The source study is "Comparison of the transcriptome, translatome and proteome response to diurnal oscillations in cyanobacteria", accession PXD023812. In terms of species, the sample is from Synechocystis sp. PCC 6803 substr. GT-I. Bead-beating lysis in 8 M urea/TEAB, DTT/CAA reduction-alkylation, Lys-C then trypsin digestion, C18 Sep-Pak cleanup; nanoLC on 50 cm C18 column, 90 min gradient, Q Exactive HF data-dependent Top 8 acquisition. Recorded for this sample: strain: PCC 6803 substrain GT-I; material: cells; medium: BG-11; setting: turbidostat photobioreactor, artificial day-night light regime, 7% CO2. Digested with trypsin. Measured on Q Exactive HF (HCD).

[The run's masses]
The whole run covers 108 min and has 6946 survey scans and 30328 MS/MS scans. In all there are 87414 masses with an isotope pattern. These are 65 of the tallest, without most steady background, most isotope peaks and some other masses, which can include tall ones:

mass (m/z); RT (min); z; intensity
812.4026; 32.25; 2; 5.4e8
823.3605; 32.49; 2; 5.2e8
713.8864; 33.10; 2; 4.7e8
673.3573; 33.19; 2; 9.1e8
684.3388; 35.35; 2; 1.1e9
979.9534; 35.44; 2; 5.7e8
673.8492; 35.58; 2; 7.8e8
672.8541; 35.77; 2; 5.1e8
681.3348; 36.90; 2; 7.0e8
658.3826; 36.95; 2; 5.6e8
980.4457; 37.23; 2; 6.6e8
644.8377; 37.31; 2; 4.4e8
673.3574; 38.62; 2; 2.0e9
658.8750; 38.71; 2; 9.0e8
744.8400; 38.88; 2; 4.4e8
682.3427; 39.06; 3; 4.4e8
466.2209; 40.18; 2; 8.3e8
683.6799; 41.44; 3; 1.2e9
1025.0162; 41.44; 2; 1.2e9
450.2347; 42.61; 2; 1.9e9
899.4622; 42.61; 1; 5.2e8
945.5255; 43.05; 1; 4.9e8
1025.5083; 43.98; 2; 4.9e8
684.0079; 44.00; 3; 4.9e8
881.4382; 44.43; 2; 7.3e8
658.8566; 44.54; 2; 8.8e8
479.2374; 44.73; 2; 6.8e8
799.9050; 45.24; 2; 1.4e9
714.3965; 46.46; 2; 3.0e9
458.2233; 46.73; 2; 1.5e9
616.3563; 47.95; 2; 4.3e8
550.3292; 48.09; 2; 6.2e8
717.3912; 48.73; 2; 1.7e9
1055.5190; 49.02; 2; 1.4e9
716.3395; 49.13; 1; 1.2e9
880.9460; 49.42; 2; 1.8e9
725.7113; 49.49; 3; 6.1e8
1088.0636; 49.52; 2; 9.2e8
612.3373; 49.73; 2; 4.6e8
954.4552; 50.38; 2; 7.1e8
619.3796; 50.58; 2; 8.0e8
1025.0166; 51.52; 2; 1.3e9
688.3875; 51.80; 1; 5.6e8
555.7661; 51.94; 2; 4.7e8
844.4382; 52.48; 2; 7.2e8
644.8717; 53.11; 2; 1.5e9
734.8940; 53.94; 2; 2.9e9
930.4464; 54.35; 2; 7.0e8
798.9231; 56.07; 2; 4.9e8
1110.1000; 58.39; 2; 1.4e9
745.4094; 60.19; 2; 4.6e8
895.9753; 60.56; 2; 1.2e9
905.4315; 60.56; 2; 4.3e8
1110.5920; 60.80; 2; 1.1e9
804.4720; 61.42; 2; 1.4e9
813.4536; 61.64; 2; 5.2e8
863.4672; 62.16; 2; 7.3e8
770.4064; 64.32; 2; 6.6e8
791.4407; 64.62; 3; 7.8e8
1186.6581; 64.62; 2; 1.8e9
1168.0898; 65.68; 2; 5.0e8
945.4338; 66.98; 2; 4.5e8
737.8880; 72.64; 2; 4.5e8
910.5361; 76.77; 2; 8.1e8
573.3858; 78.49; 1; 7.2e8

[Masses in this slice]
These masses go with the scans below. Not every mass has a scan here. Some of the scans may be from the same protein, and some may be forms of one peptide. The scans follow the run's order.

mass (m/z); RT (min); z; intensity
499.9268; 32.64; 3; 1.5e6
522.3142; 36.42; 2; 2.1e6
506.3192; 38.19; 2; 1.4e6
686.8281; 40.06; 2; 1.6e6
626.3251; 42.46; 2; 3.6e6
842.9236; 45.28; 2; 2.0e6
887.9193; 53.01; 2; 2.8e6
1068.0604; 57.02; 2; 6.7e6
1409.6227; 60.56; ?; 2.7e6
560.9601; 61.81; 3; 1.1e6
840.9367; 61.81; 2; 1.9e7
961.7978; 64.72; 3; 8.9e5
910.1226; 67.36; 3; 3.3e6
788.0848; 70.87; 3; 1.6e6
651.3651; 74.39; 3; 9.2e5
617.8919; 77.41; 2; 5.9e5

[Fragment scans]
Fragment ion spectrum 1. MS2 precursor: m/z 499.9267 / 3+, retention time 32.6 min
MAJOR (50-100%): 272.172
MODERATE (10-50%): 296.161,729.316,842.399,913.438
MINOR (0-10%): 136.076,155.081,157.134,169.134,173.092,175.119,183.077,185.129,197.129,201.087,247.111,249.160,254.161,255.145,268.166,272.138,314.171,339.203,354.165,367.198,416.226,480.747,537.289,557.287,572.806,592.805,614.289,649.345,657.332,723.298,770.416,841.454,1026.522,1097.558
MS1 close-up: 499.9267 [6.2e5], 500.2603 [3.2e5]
Candidate sequences:
- EAIAIDNIDRDPR	probable
Peak annotations: 272.172 y(2) | 296.161 b(3)-H2O | 201.087 b(2) | 175.119 y(1) | 173.092 a(2) | 157.134 int(AI-CO) | 183.077 b(2)-H2O | 592.805 y(10)^2+ | 367.198 b(4)-H2O | 272.138 int(DR) | 185.129 int(AI) | 255.145 y(2)-NH3 | 557.287 y(9)^2+ | 254.161 y(2)-H2O | 314.171 b(3) | 649.345 y(11)^2+

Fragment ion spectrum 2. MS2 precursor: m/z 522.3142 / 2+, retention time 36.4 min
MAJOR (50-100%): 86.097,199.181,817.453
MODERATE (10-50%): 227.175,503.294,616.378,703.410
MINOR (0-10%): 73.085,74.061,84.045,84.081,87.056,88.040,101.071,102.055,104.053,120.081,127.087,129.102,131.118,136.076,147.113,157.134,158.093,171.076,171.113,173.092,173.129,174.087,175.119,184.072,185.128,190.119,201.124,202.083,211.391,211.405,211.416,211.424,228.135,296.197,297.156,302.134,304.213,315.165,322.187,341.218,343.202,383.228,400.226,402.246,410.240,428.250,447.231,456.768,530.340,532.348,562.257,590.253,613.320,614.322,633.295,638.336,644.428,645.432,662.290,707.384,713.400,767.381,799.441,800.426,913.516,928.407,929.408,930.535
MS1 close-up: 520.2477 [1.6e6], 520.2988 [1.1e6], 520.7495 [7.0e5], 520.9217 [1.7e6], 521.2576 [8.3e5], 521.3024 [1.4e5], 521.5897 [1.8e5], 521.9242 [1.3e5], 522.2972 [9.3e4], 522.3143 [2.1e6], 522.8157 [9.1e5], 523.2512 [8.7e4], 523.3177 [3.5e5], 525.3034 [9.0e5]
Candidate sequences:
- LLNSITGAVR	secure
Peak annotations: 86.097 Imm-L/I | 199.181 a(2) | 817.453 y(8) | 503.294 y(5) | 227.175 b(2) | 703.410 y(7) | 616.378 y(6) | 402.246 y(4) | 175.119 y(1) | 800.426 y(8)-NH3 | 74.061 Imm-T | 87.056 Imm-N | 202.083 int(NS) | 410.240 b(4)-H2O | 228.135 int(LN) | 930.535 y(9) | 341.218 b(3) | 297.156 int(LNS-H2O) | 799.441 y(8)-H2O | 315.165 int(LNS) | 428.250 b(4) | 173.129 int(SI-CO) | 171.113 int(AV) | 400.226 y(8)-H2O^2+ | 158.093 y(1)-NH3 | 174.087 int(NS-CO) | 456.768 y(9)-H2O^2+ | 913.516 y(9)-NH3 | 201.124 int(SI) | 184.072 int(NS-H2O) | 343.202 y(7)-H2O^2+

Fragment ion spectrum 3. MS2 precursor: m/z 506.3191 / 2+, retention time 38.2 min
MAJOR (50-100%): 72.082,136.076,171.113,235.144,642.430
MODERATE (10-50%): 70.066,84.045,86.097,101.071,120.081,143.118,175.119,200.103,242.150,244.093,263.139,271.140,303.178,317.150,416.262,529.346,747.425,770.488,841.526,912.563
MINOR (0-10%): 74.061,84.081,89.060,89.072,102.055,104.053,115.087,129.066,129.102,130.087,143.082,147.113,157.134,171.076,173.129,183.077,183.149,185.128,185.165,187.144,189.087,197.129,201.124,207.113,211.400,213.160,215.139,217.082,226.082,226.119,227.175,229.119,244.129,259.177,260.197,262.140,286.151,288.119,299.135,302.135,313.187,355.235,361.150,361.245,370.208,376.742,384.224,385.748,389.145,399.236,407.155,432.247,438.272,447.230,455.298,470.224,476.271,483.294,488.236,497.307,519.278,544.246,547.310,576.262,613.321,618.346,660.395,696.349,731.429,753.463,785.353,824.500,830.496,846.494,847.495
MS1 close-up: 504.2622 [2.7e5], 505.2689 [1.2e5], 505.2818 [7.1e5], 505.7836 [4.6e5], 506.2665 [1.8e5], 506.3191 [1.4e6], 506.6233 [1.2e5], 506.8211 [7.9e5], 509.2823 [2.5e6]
Candidate sequences:
- VAAQLLLQR	secure
Peak annotations: 72.082 Imm-V | 171.113 b(2) | 642.430 y(5) | 86.097 Imm-L/I | 143.118 a(2) | 529.346 y(4) | 841.526 y(7) | 416.262 y(3) | 200.103 int(AQ) | 770.488 y(6) | 175.119 y(1) | 303.178 y(2) | 101.071 Imm-Q | 242.150 b(3) | 912.563 y(8) | 84.045 Imm-Q-NH3 | 271.140 int(AAQ) | 753.463 y(6)-NH3 | 313.187 int(AQL) | 384.224 int(AAQL) | 143.082 int(AA) | 115.087 int(AA-CO) | 370.208 b(4) | 824.500 y(7)-NH3 | 483.294 b(5) | 227.175 int(LL) | 286.151 y(2)-NH3 | 385.748 y(6)^2+ | 355.235 int(QLL) | 399.236 y(3)-NH3 | 455.298 a(5)
Probable co-eluting peptide: YVSLADTIK (2+, m/z 505.28): 147.113 y(1) | 260.197 y(2) | 263.139 b(2) | 361.245 y(3) | 476.271 y(4) | 547.310 y(5) | 660.395 y(6) | 747.425 y(7) | 846.494 y(8)

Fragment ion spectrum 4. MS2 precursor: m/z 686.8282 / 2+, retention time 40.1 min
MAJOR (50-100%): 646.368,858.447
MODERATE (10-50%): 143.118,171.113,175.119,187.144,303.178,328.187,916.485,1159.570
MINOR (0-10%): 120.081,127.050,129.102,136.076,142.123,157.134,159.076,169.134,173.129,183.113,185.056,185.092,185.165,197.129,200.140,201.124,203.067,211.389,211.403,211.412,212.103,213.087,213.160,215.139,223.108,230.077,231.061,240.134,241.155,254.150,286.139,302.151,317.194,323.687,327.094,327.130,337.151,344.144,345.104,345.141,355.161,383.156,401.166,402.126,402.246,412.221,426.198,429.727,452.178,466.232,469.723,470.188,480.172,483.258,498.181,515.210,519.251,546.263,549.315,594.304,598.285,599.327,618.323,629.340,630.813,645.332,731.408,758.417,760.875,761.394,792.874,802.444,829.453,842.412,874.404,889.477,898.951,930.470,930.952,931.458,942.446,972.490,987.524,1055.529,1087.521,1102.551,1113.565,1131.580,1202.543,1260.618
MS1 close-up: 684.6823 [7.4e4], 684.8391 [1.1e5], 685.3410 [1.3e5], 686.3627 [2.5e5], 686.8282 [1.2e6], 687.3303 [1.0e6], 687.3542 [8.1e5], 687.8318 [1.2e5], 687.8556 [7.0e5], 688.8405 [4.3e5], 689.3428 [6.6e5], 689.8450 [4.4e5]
Candidate sequences:
- GIDDNPDPFVQR	secure
Peak annotations: 646.368 y(5) | 858.447 y(7) | 143.118 a(2) | 171.113 b(2) | 303.178 y(2) | 175.119 y(1) | 1202.543 y(10) | 972.490 y(8) | 345.104 int(DDN) | 286.139 b(3) | 761.394 y(6) | 401.166 b(4) | 402.246 y(3) | 429.727 y(7)^2+ | 231.061 int(DD) | 1087.521 y(9) | 213.087 int(PD) | 120.081 Imm-F | 498.181 b(5)-NH3 | 383.156 b(4)-H2O | 185.092 int(PD-CO) | 515.210 b(5) | 549.315 y(4) | 230.077 int(DN) | 212.103 int(NP) | 629.340 y(5)-NH3 | 327.130 int(DNP) | 344.144 int(IDD) | 203.067 int(DD-CO)

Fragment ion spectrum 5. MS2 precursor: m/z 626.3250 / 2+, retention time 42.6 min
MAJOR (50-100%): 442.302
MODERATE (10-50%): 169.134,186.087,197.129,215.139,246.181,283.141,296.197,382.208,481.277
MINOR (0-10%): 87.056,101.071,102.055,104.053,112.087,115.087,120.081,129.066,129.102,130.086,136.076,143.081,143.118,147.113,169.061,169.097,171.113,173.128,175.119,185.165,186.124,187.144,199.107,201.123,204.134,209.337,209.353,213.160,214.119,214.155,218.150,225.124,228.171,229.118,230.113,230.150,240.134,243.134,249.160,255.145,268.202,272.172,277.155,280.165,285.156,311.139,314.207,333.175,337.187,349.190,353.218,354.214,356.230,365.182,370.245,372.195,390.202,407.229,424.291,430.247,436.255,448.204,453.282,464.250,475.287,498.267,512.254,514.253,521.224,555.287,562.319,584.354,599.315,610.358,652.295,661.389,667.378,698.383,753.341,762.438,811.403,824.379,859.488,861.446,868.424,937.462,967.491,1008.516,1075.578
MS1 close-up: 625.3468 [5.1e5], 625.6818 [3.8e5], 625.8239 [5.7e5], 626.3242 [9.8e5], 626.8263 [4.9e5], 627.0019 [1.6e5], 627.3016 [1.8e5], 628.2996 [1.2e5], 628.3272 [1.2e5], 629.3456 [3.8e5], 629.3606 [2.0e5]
Candidate sequences:
- GLNVGADIYMAK	probable
Peak annotations: 868.424 y(8) | 136.076 Imm-Y | 285.156 b(3) | 143.118 a(2) | 129.102 y(1)-H2O | 171.113 b(2) | 87.056 Imm-N | 147.113 y(1) | 201.123 y(2)-NH3 | 512.254 y(4) | 349.190 y(3) | 967.491 y(9) | 130.086 y(1)-NH3 | 218.150 y(2) | 811.403 y(7) | 104.053 Imm-M
Probable co-eluting peptide: EIFYVTPEPR (2+, m/z 625.82): 175.119 y(1) | 243.134 b(2) | 272.172 y(2) | 390.202 b(3) | 498.267 y(4) | 599.315 y(5) | 698.383 y(6) | 861.446 y(7) | 1008.516 y(8)

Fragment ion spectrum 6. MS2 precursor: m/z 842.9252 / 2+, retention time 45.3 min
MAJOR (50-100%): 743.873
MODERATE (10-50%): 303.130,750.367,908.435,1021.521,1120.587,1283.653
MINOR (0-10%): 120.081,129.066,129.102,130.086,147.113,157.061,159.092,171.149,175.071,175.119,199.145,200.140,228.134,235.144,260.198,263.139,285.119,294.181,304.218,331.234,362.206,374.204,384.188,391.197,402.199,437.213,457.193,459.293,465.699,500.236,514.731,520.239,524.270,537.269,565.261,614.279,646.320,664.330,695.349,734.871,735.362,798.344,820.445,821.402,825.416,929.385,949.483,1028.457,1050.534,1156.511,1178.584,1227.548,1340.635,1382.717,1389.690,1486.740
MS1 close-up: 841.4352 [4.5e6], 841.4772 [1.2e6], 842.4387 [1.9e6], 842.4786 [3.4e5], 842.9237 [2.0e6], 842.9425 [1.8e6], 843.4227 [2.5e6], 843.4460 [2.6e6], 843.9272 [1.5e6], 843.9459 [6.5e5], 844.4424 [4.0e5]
Candidate sequences:
- SSQVYVLSAPETEFK	secure
Peak annotations: 750.367 y(6) | 1021.521 y(9) | 908.435 y(8) | 1283.653 y(11) | 1120.587 y(10) | 303.130 b(3) | 402.199 b(4) | 147.113 y(1) | 821.402 y(7) | 129.102 y(1)-H2O | 285.119 b(3)-H2O | 565.261 b(5) | 228.134 int(QV) | 1382.717 y(12) | 524.270 y(4) | 130.086 y(1)-NH3 | 664.330 b(6) | 374.204 a(4) | 457.193 int(PETE) | 263.139 int(VY) | 120.081 Imm-F | 294.181 y(2) | 200.140 int(QV-CO) | 175.071 b(2) | 235.144 int(VY-CO) | 157.061 b(2)-H2O | 537.269 a(5) | 391.197 int(QVY) | 384.188 b(4)-H2O | 646.320 b(6)-H2O | 362.206 int(VYV)

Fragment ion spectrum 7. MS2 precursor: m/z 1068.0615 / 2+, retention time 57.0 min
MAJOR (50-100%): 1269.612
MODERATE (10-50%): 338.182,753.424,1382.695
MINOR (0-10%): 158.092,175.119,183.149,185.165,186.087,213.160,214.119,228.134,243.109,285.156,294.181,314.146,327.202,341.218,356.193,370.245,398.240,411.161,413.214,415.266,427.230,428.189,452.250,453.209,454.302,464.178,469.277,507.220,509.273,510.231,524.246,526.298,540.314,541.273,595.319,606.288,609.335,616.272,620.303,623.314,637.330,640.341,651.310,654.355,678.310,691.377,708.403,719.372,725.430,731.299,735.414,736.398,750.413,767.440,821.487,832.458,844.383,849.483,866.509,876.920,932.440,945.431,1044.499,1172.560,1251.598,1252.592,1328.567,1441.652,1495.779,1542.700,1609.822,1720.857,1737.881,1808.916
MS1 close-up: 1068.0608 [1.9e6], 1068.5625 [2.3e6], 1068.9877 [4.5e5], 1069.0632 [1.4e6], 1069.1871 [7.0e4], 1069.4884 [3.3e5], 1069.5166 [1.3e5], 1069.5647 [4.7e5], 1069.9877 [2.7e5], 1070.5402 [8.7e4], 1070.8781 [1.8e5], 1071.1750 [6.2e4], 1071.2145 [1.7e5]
Candidate sequences:
- IVNAQNLLPQVTIDYDYR	secure
Peak annotations: 1269.612 y(10) | 1382.695 y(11) | 338.182 y(2) | 753.424 b(7) | 1609.822 y(13) | 616.272 y(4) | 945.431 y(7) | 736.398 b(7)-NH3 | 327.202 b(3) | 623.314 b(6)-NH3 | 1495.779 y(12) | 640.341 b(6) | 314.146 int(NAQ) | 731.299 y(5) | 849.483 b(8)-NH3 | 398.240 b(4) | 213.160 b(2) | 866.509 b(8) | 526.298 b(5) | 427.230 int(AQNL) | 185.165 a(2) | 1044.499 y(8) | 341.218 int(NLL) | 1737.881 y(14) | 356.193 int(QNL) | 844.383 y(6) | 186.087 int(NA) | 428.189 int(NAQN) | 175.119 y(1) | 413.214 int(VNAQ) | 1252.592 y(10)-NH3 | 453.209 y(3) | 1720.857 y(14)-NH3 | 509.273 b(5)-NH3 | 1172.560 y(9) | 1808.916 y(15) | 243.109 int(QN) | 285.156 int(VNA) | 158.092 y(1)-NH3 | 370.245 a(4) | 469.277 int(QNLL) | 228.134 int(NL) | 725.430 a(7) | 214.119 int(VN) | 1251.598 y(10)-H2O | 735.414 b(7)-H2O

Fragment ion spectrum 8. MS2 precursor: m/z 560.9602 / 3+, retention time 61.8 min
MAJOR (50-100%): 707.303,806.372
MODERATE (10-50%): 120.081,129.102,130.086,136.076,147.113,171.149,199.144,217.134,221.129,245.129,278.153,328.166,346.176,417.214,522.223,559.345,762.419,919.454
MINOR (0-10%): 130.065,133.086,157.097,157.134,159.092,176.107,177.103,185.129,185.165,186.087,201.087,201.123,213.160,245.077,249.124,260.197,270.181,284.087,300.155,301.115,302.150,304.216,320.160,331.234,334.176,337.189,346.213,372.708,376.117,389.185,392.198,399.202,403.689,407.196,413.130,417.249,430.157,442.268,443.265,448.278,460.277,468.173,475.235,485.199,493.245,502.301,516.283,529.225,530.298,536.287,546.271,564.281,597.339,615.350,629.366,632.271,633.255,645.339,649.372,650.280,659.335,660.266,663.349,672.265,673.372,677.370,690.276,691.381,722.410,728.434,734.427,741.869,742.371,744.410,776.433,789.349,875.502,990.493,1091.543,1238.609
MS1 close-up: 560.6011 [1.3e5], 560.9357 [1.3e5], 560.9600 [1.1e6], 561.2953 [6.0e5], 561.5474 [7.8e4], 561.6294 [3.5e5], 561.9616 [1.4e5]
Candidate sequences:
- VVFPFTAIVGQDEMK	secure
Peak annotations: 707.303 y(6) | 806.372 y(7) | 171.149 a(2) | 221.129 int(FT-CO) | 120.081 Imm-F | 199.144 b(2) | 147.113 y(1) | 328.166 int(PFT-H2O) | 762.419 b(7) | 217.134 int(FP-CO) | 417.214 int(PFTA) | 278.153 y(2) | 245.129 int(FP) | 919.454 y(8) | 522.223 y(4) | 346.176 int(PFT) | 129.102 y(1)-H2O | 130.086 y(1)-NH3 | 530.298 int(PFTAI) | 744.410 b(7)-H2O | 1091.543 y(10) | 673.372 b(6)-H2O | 990.493 y(9) | 650.280 y(5) | 389.185 y(3)-H2O | 185.165 int(IV-CO) | 407.196 y(3) | 629.366 int(PFTAIV) | 301.115 int(GQD) | 430.157 int(GQDE) | 245.077 int(DE) | 249.124 int(FT) | 1238.609 y(11) | 186.087 int(GQ) | 633.255 y(5)-NH3 | 875.502 b(8) | 157.134 int(AI-CO) | 443.265 b(4) | 392.198 int(FPF) | 690.276 y(6)-NH3 | 403.689 y(7)^2+ | 734.427 a(7) | 691.381 b(6) | 546.271 y(10)^2+ | 213.160 int(IV) | 185.129 int(AI) | 346.213 b(3) | 302.150 int(FTA-H2O) | 742.371 y(13)^2+ isotope | 632.271 y(5)-H2O | 376.117 int(DEM) | 493.245 int(FPFT) | 659.335 y(12)-H2O^2+ | 157.097 int(VG) | 789.349 y(7)-NH3 | 320.160 int(FTA) | 270.181 int(IVG) | 741.869 y(13)^2+

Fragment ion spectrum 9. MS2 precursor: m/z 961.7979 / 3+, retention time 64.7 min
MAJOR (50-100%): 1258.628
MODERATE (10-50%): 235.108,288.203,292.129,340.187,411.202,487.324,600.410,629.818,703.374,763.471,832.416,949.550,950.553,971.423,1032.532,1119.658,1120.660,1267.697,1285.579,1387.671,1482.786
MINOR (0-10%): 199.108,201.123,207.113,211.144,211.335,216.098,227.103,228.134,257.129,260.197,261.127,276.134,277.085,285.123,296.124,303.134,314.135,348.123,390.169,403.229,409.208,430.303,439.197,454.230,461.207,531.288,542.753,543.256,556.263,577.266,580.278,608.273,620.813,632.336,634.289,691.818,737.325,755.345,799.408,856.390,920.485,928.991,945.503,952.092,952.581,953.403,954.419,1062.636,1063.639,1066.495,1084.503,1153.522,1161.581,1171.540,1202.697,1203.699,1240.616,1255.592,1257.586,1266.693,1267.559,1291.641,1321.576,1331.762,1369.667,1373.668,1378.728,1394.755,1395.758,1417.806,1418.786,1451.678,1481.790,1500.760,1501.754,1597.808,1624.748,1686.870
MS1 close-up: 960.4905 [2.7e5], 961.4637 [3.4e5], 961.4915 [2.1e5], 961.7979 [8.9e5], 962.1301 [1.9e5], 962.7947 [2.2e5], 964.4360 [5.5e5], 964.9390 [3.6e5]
Candidate sequences:
- LM(+15.99)EAFFTDLSNPLEPESIEATQDLR as its M+1 isotope	secure
Peak annotations: 1258.628 y(11) | 832.416 y(7) | 340.187 int(PLE) | 1387.671 y(12) | 288.203 y(2) | 1032.532 y(9) | 629.818 y(11)^2+ | 971.423 b(8) | 703.374 y(6) | 1285.579 b(11) | 211.144 int(PL) | 632.336 y(5) | 1597.808 y(14) | 608.273 b(5) | 227.103 int(EP) | 1369.667 y(12)-H2O | 945.503 y(8) | 461.207 b(4) | 755.345 b(6) | 261.127 b(2) | 1161.581 y(10) | 1084.503 b(9) | 799.408 y(14)^2+ | 314.135 int(PES) | 1267.559 b(11)-H2O | 390.169 b(3) | 1153.522 b(10)-H2O | 296.124 int(PES-H2O) | 199.108 int(EP-CO) | 1240.616 y(11)-H2O | 856.390 b(7) | 531.288 y(4) | 454.230 int(NPLE) | 1066.495 b(9)-H2O | 201.123 int(LS) | 1501.754 y(13) isotope | 580.278 a(5) | 403.229 y(3) | 620.813 y(11)-H2O^2+ | 1257.586 a(11) | 348.123 int(M(+15.99)EA) | 277.085 int(M(+15.99)E) | 556.263 int(PESIE) | 1500.760 y(13) | 1171.540 b(10) | 953.403 b(8)-H2O | 1624.748 b(14)

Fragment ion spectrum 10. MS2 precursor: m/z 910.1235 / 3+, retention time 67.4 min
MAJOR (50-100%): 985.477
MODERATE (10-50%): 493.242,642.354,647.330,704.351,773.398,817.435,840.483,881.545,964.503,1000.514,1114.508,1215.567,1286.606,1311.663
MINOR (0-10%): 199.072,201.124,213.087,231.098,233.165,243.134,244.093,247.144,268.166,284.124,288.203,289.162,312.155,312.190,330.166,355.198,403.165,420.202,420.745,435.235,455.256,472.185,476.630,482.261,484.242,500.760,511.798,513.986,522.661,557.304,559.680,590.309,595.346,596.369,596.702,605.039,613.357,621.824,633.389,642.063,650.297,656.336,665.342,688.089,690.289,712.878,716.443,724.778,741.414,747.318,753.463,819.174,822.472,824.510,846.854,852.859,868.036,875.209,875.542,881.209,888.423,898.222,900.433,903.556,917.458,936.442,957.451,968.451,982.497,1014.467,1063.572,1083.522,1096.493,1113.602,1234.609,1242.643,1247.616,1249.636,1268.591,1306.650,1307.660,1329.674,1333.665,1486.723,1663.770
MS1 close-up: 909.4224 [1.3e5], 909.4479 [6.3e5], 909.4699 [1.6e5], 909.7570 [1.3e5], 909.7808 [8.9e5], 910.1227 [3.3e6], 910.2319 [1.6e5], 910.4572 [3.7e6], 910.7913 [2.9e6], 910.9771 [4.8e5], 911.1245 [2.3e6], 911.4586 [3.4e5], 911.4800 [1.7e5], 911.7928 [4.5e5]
Candidate sequences:
- TPLSTIQVC(+57.02)LESLATEPDMPQELR	secure
Peak annotations: 985.477 y(8) | 773.398 y(6) | 1215.567 y(10) | 1311.663 b(12)-H2O | 642.354 y(5) | 840.483 b(8) | 1286.606 y(11) | 1000.514 b(9) | 493.242 y(8)^2+ | 741.414 b(7) | 312.155 int(LES-H2O) | 1113.602 b(10) | 1329.674 b(12) | 472.185 int(DMPQ) | 213.087 int(PD) | 1242.643 b(11) | 613.357 b(6) | 1268.591 y(11)-H2O | 201.124 int(LS) | 888.423 y(7) | 288.203 y(2) | 403.165 int(C(+57.02)LE) | 243.134 int(LE) | 822.472 b(8)-H2O | 595.346 b(6)-H2O | 330.166 int(LES) | 1486.723 y(13) | 482.261 b(5)-H2O | 982.497 b(9)-H2O | 312.190 b(3) | 484.242 y(8)-H2O^2+ | 968.451 y(8)-NH3 | 231.098 int(TE)

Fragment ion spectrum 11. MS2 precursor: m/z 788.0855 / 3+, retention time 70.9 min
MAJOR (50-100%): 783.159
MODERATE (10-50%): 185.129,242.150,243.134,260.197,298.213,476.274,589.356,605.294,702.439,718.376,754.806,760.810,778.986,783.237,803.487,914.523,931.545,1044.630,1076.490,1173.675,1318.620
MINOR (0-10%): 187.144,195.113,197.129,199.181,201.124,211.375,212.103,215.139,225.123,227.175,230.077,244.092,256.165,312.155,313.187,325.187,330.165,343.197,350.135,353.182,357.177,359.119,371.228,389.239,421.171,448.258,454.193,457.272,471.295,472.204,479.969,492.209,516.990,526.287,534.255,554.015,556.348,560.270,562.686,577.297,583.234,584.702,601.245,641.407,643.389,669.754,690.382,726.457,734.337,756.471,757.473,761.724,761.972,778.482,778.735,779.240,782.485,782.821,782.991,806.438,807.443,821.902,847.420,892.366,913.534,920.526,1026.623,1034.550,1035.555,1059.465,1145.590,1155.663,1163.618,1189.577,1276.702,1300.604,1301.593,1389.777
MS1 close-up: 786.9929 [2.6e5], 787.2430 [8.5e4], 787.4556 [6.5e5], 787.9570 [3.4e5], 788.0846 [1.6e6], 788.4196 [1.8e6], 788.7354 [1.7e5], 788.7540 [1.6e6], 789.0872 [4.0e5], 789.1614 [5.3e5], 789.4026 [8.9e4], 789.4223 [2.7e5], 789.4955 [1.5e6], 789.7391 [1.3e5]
Candidate sequences:
- LAAGYELENDLELQTLLSELK	secure
Peak annotations: 803.487 y(7) | 931.545 y(8) | 1076.490 b(10) | 476.274 y(4) | 1044.630 y(9) | 589.356 y(5) | 185.129 b(2) | 1173.675 y(10) | 702.439 y(6) | 914.523 y(8)-NH3 | 260.197 y(2) | 1318.620 b(12) | 605.294 b(6) | 718.376 b(7) | 242.150 int(LQ) | 243.134 int(EL) | 913.534 y(8)-H2O | 1189.577 b(11) | 215.139 int(TL) | 472.204 int(LEND) | 847.420 b(8) | 1026.623 y(9)-H2O | 325.187 int(LQT-H2O) | 1155.663 y(10)-H2O | 330.165 int(LSE) | 389.239 y(3) | 457.272 y(8)-H2O^2+ | 199.181 int(LL-CO) | 201.124 int(LS) | 227.175 int(LL) | 1301.593 b(12)-NH3 | 371.228 y(3)-H2O | 197.129 int(TL-H2O) | 187.144 int(TL-CO) | 421.171 int(AGYE) | 313.187 b(4) | 359.119 int(END) | 577.297 a(6) | 230.077 int(ND) | 256.165 b(3) | 225.123 int(EL-H2O) | 312.155 int(LSE-H2O) | 244.092 int(EN) | 350.135 int(GYE) | 357.177 int(LEN) | 343.197 int(LQT) | 1300.604 b(12)-H2O | 690.382 a(7) | 1059.465 b(10)-NH3

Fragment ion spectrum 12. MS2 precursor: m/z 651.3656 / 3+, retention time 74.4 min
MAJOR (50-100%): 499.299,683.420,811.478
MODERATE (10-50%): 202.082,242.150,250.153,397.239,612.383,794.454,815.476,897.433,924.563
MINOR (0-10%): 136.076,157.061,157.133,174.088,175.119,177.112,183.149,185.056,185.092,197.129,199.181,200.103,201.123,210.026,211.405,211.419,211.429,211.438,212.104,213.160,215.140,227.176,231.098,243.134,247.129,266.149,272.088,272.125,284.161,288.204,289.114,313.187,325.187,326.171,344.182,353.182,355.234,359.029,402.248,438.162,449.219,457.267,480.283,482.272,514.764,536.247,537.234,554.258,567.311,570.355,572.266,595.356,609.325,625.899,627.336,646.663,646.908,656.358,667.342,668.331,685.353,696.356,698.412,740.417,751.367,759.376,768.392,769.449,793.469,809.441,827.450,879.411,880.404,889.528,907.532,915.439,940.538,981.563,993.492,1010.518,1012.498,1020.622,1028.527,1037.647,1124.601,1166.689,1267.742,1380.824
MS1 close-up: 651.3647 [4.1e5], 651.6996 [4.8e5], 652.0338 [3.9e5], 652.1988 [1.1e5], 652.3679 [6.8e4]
Candidate sequences:
- SNSPSVLTELLQALPNLR	secure
Peak annotations: 499.299 y(4) | 683.420 y(6) | 811.478 y(7) | 612.383 y(5) | 202.082 b(2) | 924.563 y(8) | 250.153 y(4)^2+ | 794.454 y(7)-NH3 | 242.150 int(LQ) | 897.433 b(9)-H2O | 1028.527 b(10) | 289.114 b(3) | 915.439 b(9) | 175.119 y(1) | 482.272 y(4)-NH3 | 1010.518 b(10)-H2O | 1267.742 y(11) | 344.182 int(LTE) | 554.258 b(6)-H2O | 185.056 b(2)-NH3 | 667.342 b(7)-H2O | 231.098 int(TE) | 1037.647 y(9) | 457.267 int(LTEL) | 313.187 int(LQA) | 199.181 int(LL-CO) | 266.149 int(PSV-H2O) | 627.336 int(PSVLTE) | 402.248 y(3) | 685.353 b(7) | 1166.689 y(10) | 1380.824 y(12) | 200.103 int(QA) | 284.161 int(PSV) | 174.088 a(2) | 215.140 int(LT) | 326.171 int(LTE-H2O) | 907.532 y(8)-NH3 | 212.104 int(PN) | 213.160 int(VL) | 272.088 b(3)-NH3 | 325.187 int(LPN) | 768.392 b(8)-H2O | 355.234 int(LLQ) | 227.176 int(LL) | 572.266 b(6) | 185.092 int(SP) | 197.129 int(LT-H2O) | 1020.622 y(9)-NH3 | 668.331 b(7)-NH3 | 272.125 int(SPS) | 288.204 y(2) | 595.356 y(5)-NH3 | 243.134 int(EL)

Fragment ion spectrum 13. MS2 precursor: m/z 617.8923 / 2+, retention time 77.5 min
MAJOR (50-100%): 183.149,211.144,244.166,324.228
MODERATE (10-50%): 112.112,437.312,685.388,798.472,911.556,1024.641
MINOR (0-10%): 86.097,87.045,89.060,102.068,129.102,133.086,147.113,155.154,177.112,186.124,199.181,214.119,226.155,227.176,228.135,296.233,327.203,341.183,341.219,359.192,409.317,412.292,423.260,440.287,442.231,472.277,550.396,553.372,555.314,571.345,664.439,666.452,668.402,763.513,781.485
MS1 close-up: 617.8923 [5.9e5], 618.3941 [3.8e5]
Candidate sequences:
- (+26.02)-LALLLNVIDPK	probable
Peak annotations: 211.144 b(2) | 244.166 y(2) | 324.228 b(3) | 183.149 a(2) | 798.472 y(7) | 911.556 y(8) | 1024.641 y(9) | 437.312 b(4) | 685.388 y(6) | 112.112 a(1) | 86.097 Imm-L/I | 359.192 y(3) | 440.287 int(LLNV) | 327.203 int(LNV) | 472.277 y(4) | 226.155 y(2)-H2O | 409.317 a(4) | 147.113 y(1) | 763.513 b(7) | 228.135 int(LN) | 341.219 int(LLN) | 571.345 y(5) | 214.119 int(NV) | 442.231 int(NVID) | 550.396 b(5) | 227.176 int(LL) | 664.439 b(6) | 129.102 y(1)-H2O | 199.181 int(LL-CO) | 296.233 a(3) | 341.183 y(3)-H2O | 186.124 int(NV-CO)

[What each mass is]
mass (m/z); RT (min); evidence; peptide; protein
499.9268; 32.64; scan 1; EAIAIDNIDRDPR; histidine kinase (Q55177)
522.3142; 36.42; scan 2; LLNSITGAVR; histidine kinase (Q55177)
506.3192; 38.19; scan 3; VAAQLLLQR; histidine kinase (Q55177)
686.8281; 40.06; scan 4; GIDDNPDPFVQR; histidine kinase (Q55177)
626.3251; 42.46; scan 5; GLNVGADIYMAK; NarL subfamily (P73104)
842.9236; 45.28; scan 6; SSQVYVLSAPETEFK; histidine kinase (Q55177)
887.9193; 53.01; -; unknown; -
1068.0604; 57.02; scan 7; IVNAQNLLPQVTIDYDYR; chlI
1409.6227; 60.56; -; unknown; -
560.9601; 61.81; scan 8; VVFPFTAIVGQDEMK; chlI
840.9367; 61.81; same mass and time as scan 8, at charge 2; VVFPFTAIVGQDEMK; chlI
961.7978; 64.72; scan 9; LM(+15.99)EAFFTDLSNPLEPESIEATQDLR as its M+1 isotope; Slr1240 protein (P73497)
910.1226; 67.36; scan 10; TPLSTIQVC(+57.02)LESLATEPDMPQELR; histidine kinase (Q55177)
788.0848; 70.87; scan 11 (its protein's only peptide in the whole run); LAAGYELENDLELQTLLSELK; Slr0680 protein (P72944) (rests on one peptide)
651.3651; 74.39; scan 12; SNSPSVLTELLQALPNLR; histidine kinase (Q55177)
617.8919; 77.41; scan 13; (+26.02)-LALLLNVIDPK; chlI

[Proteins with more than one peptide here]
- Scans 1, 2, 3, 4, 6, 10 and 12: 7 peptides of histidine kinase (slr0484, Q55177). These scans cover residues 2-19, 74-88, 152-160, 190-201, 229-238, 310-322 and 427-450 of its 675 residues.
- Scans 7, 8 and 13: 3 peptides of Magnesium-chelatase subunit ChlI (chlI, P51634). These scans cover residues 14-39 and 258-275 of its 357 residues.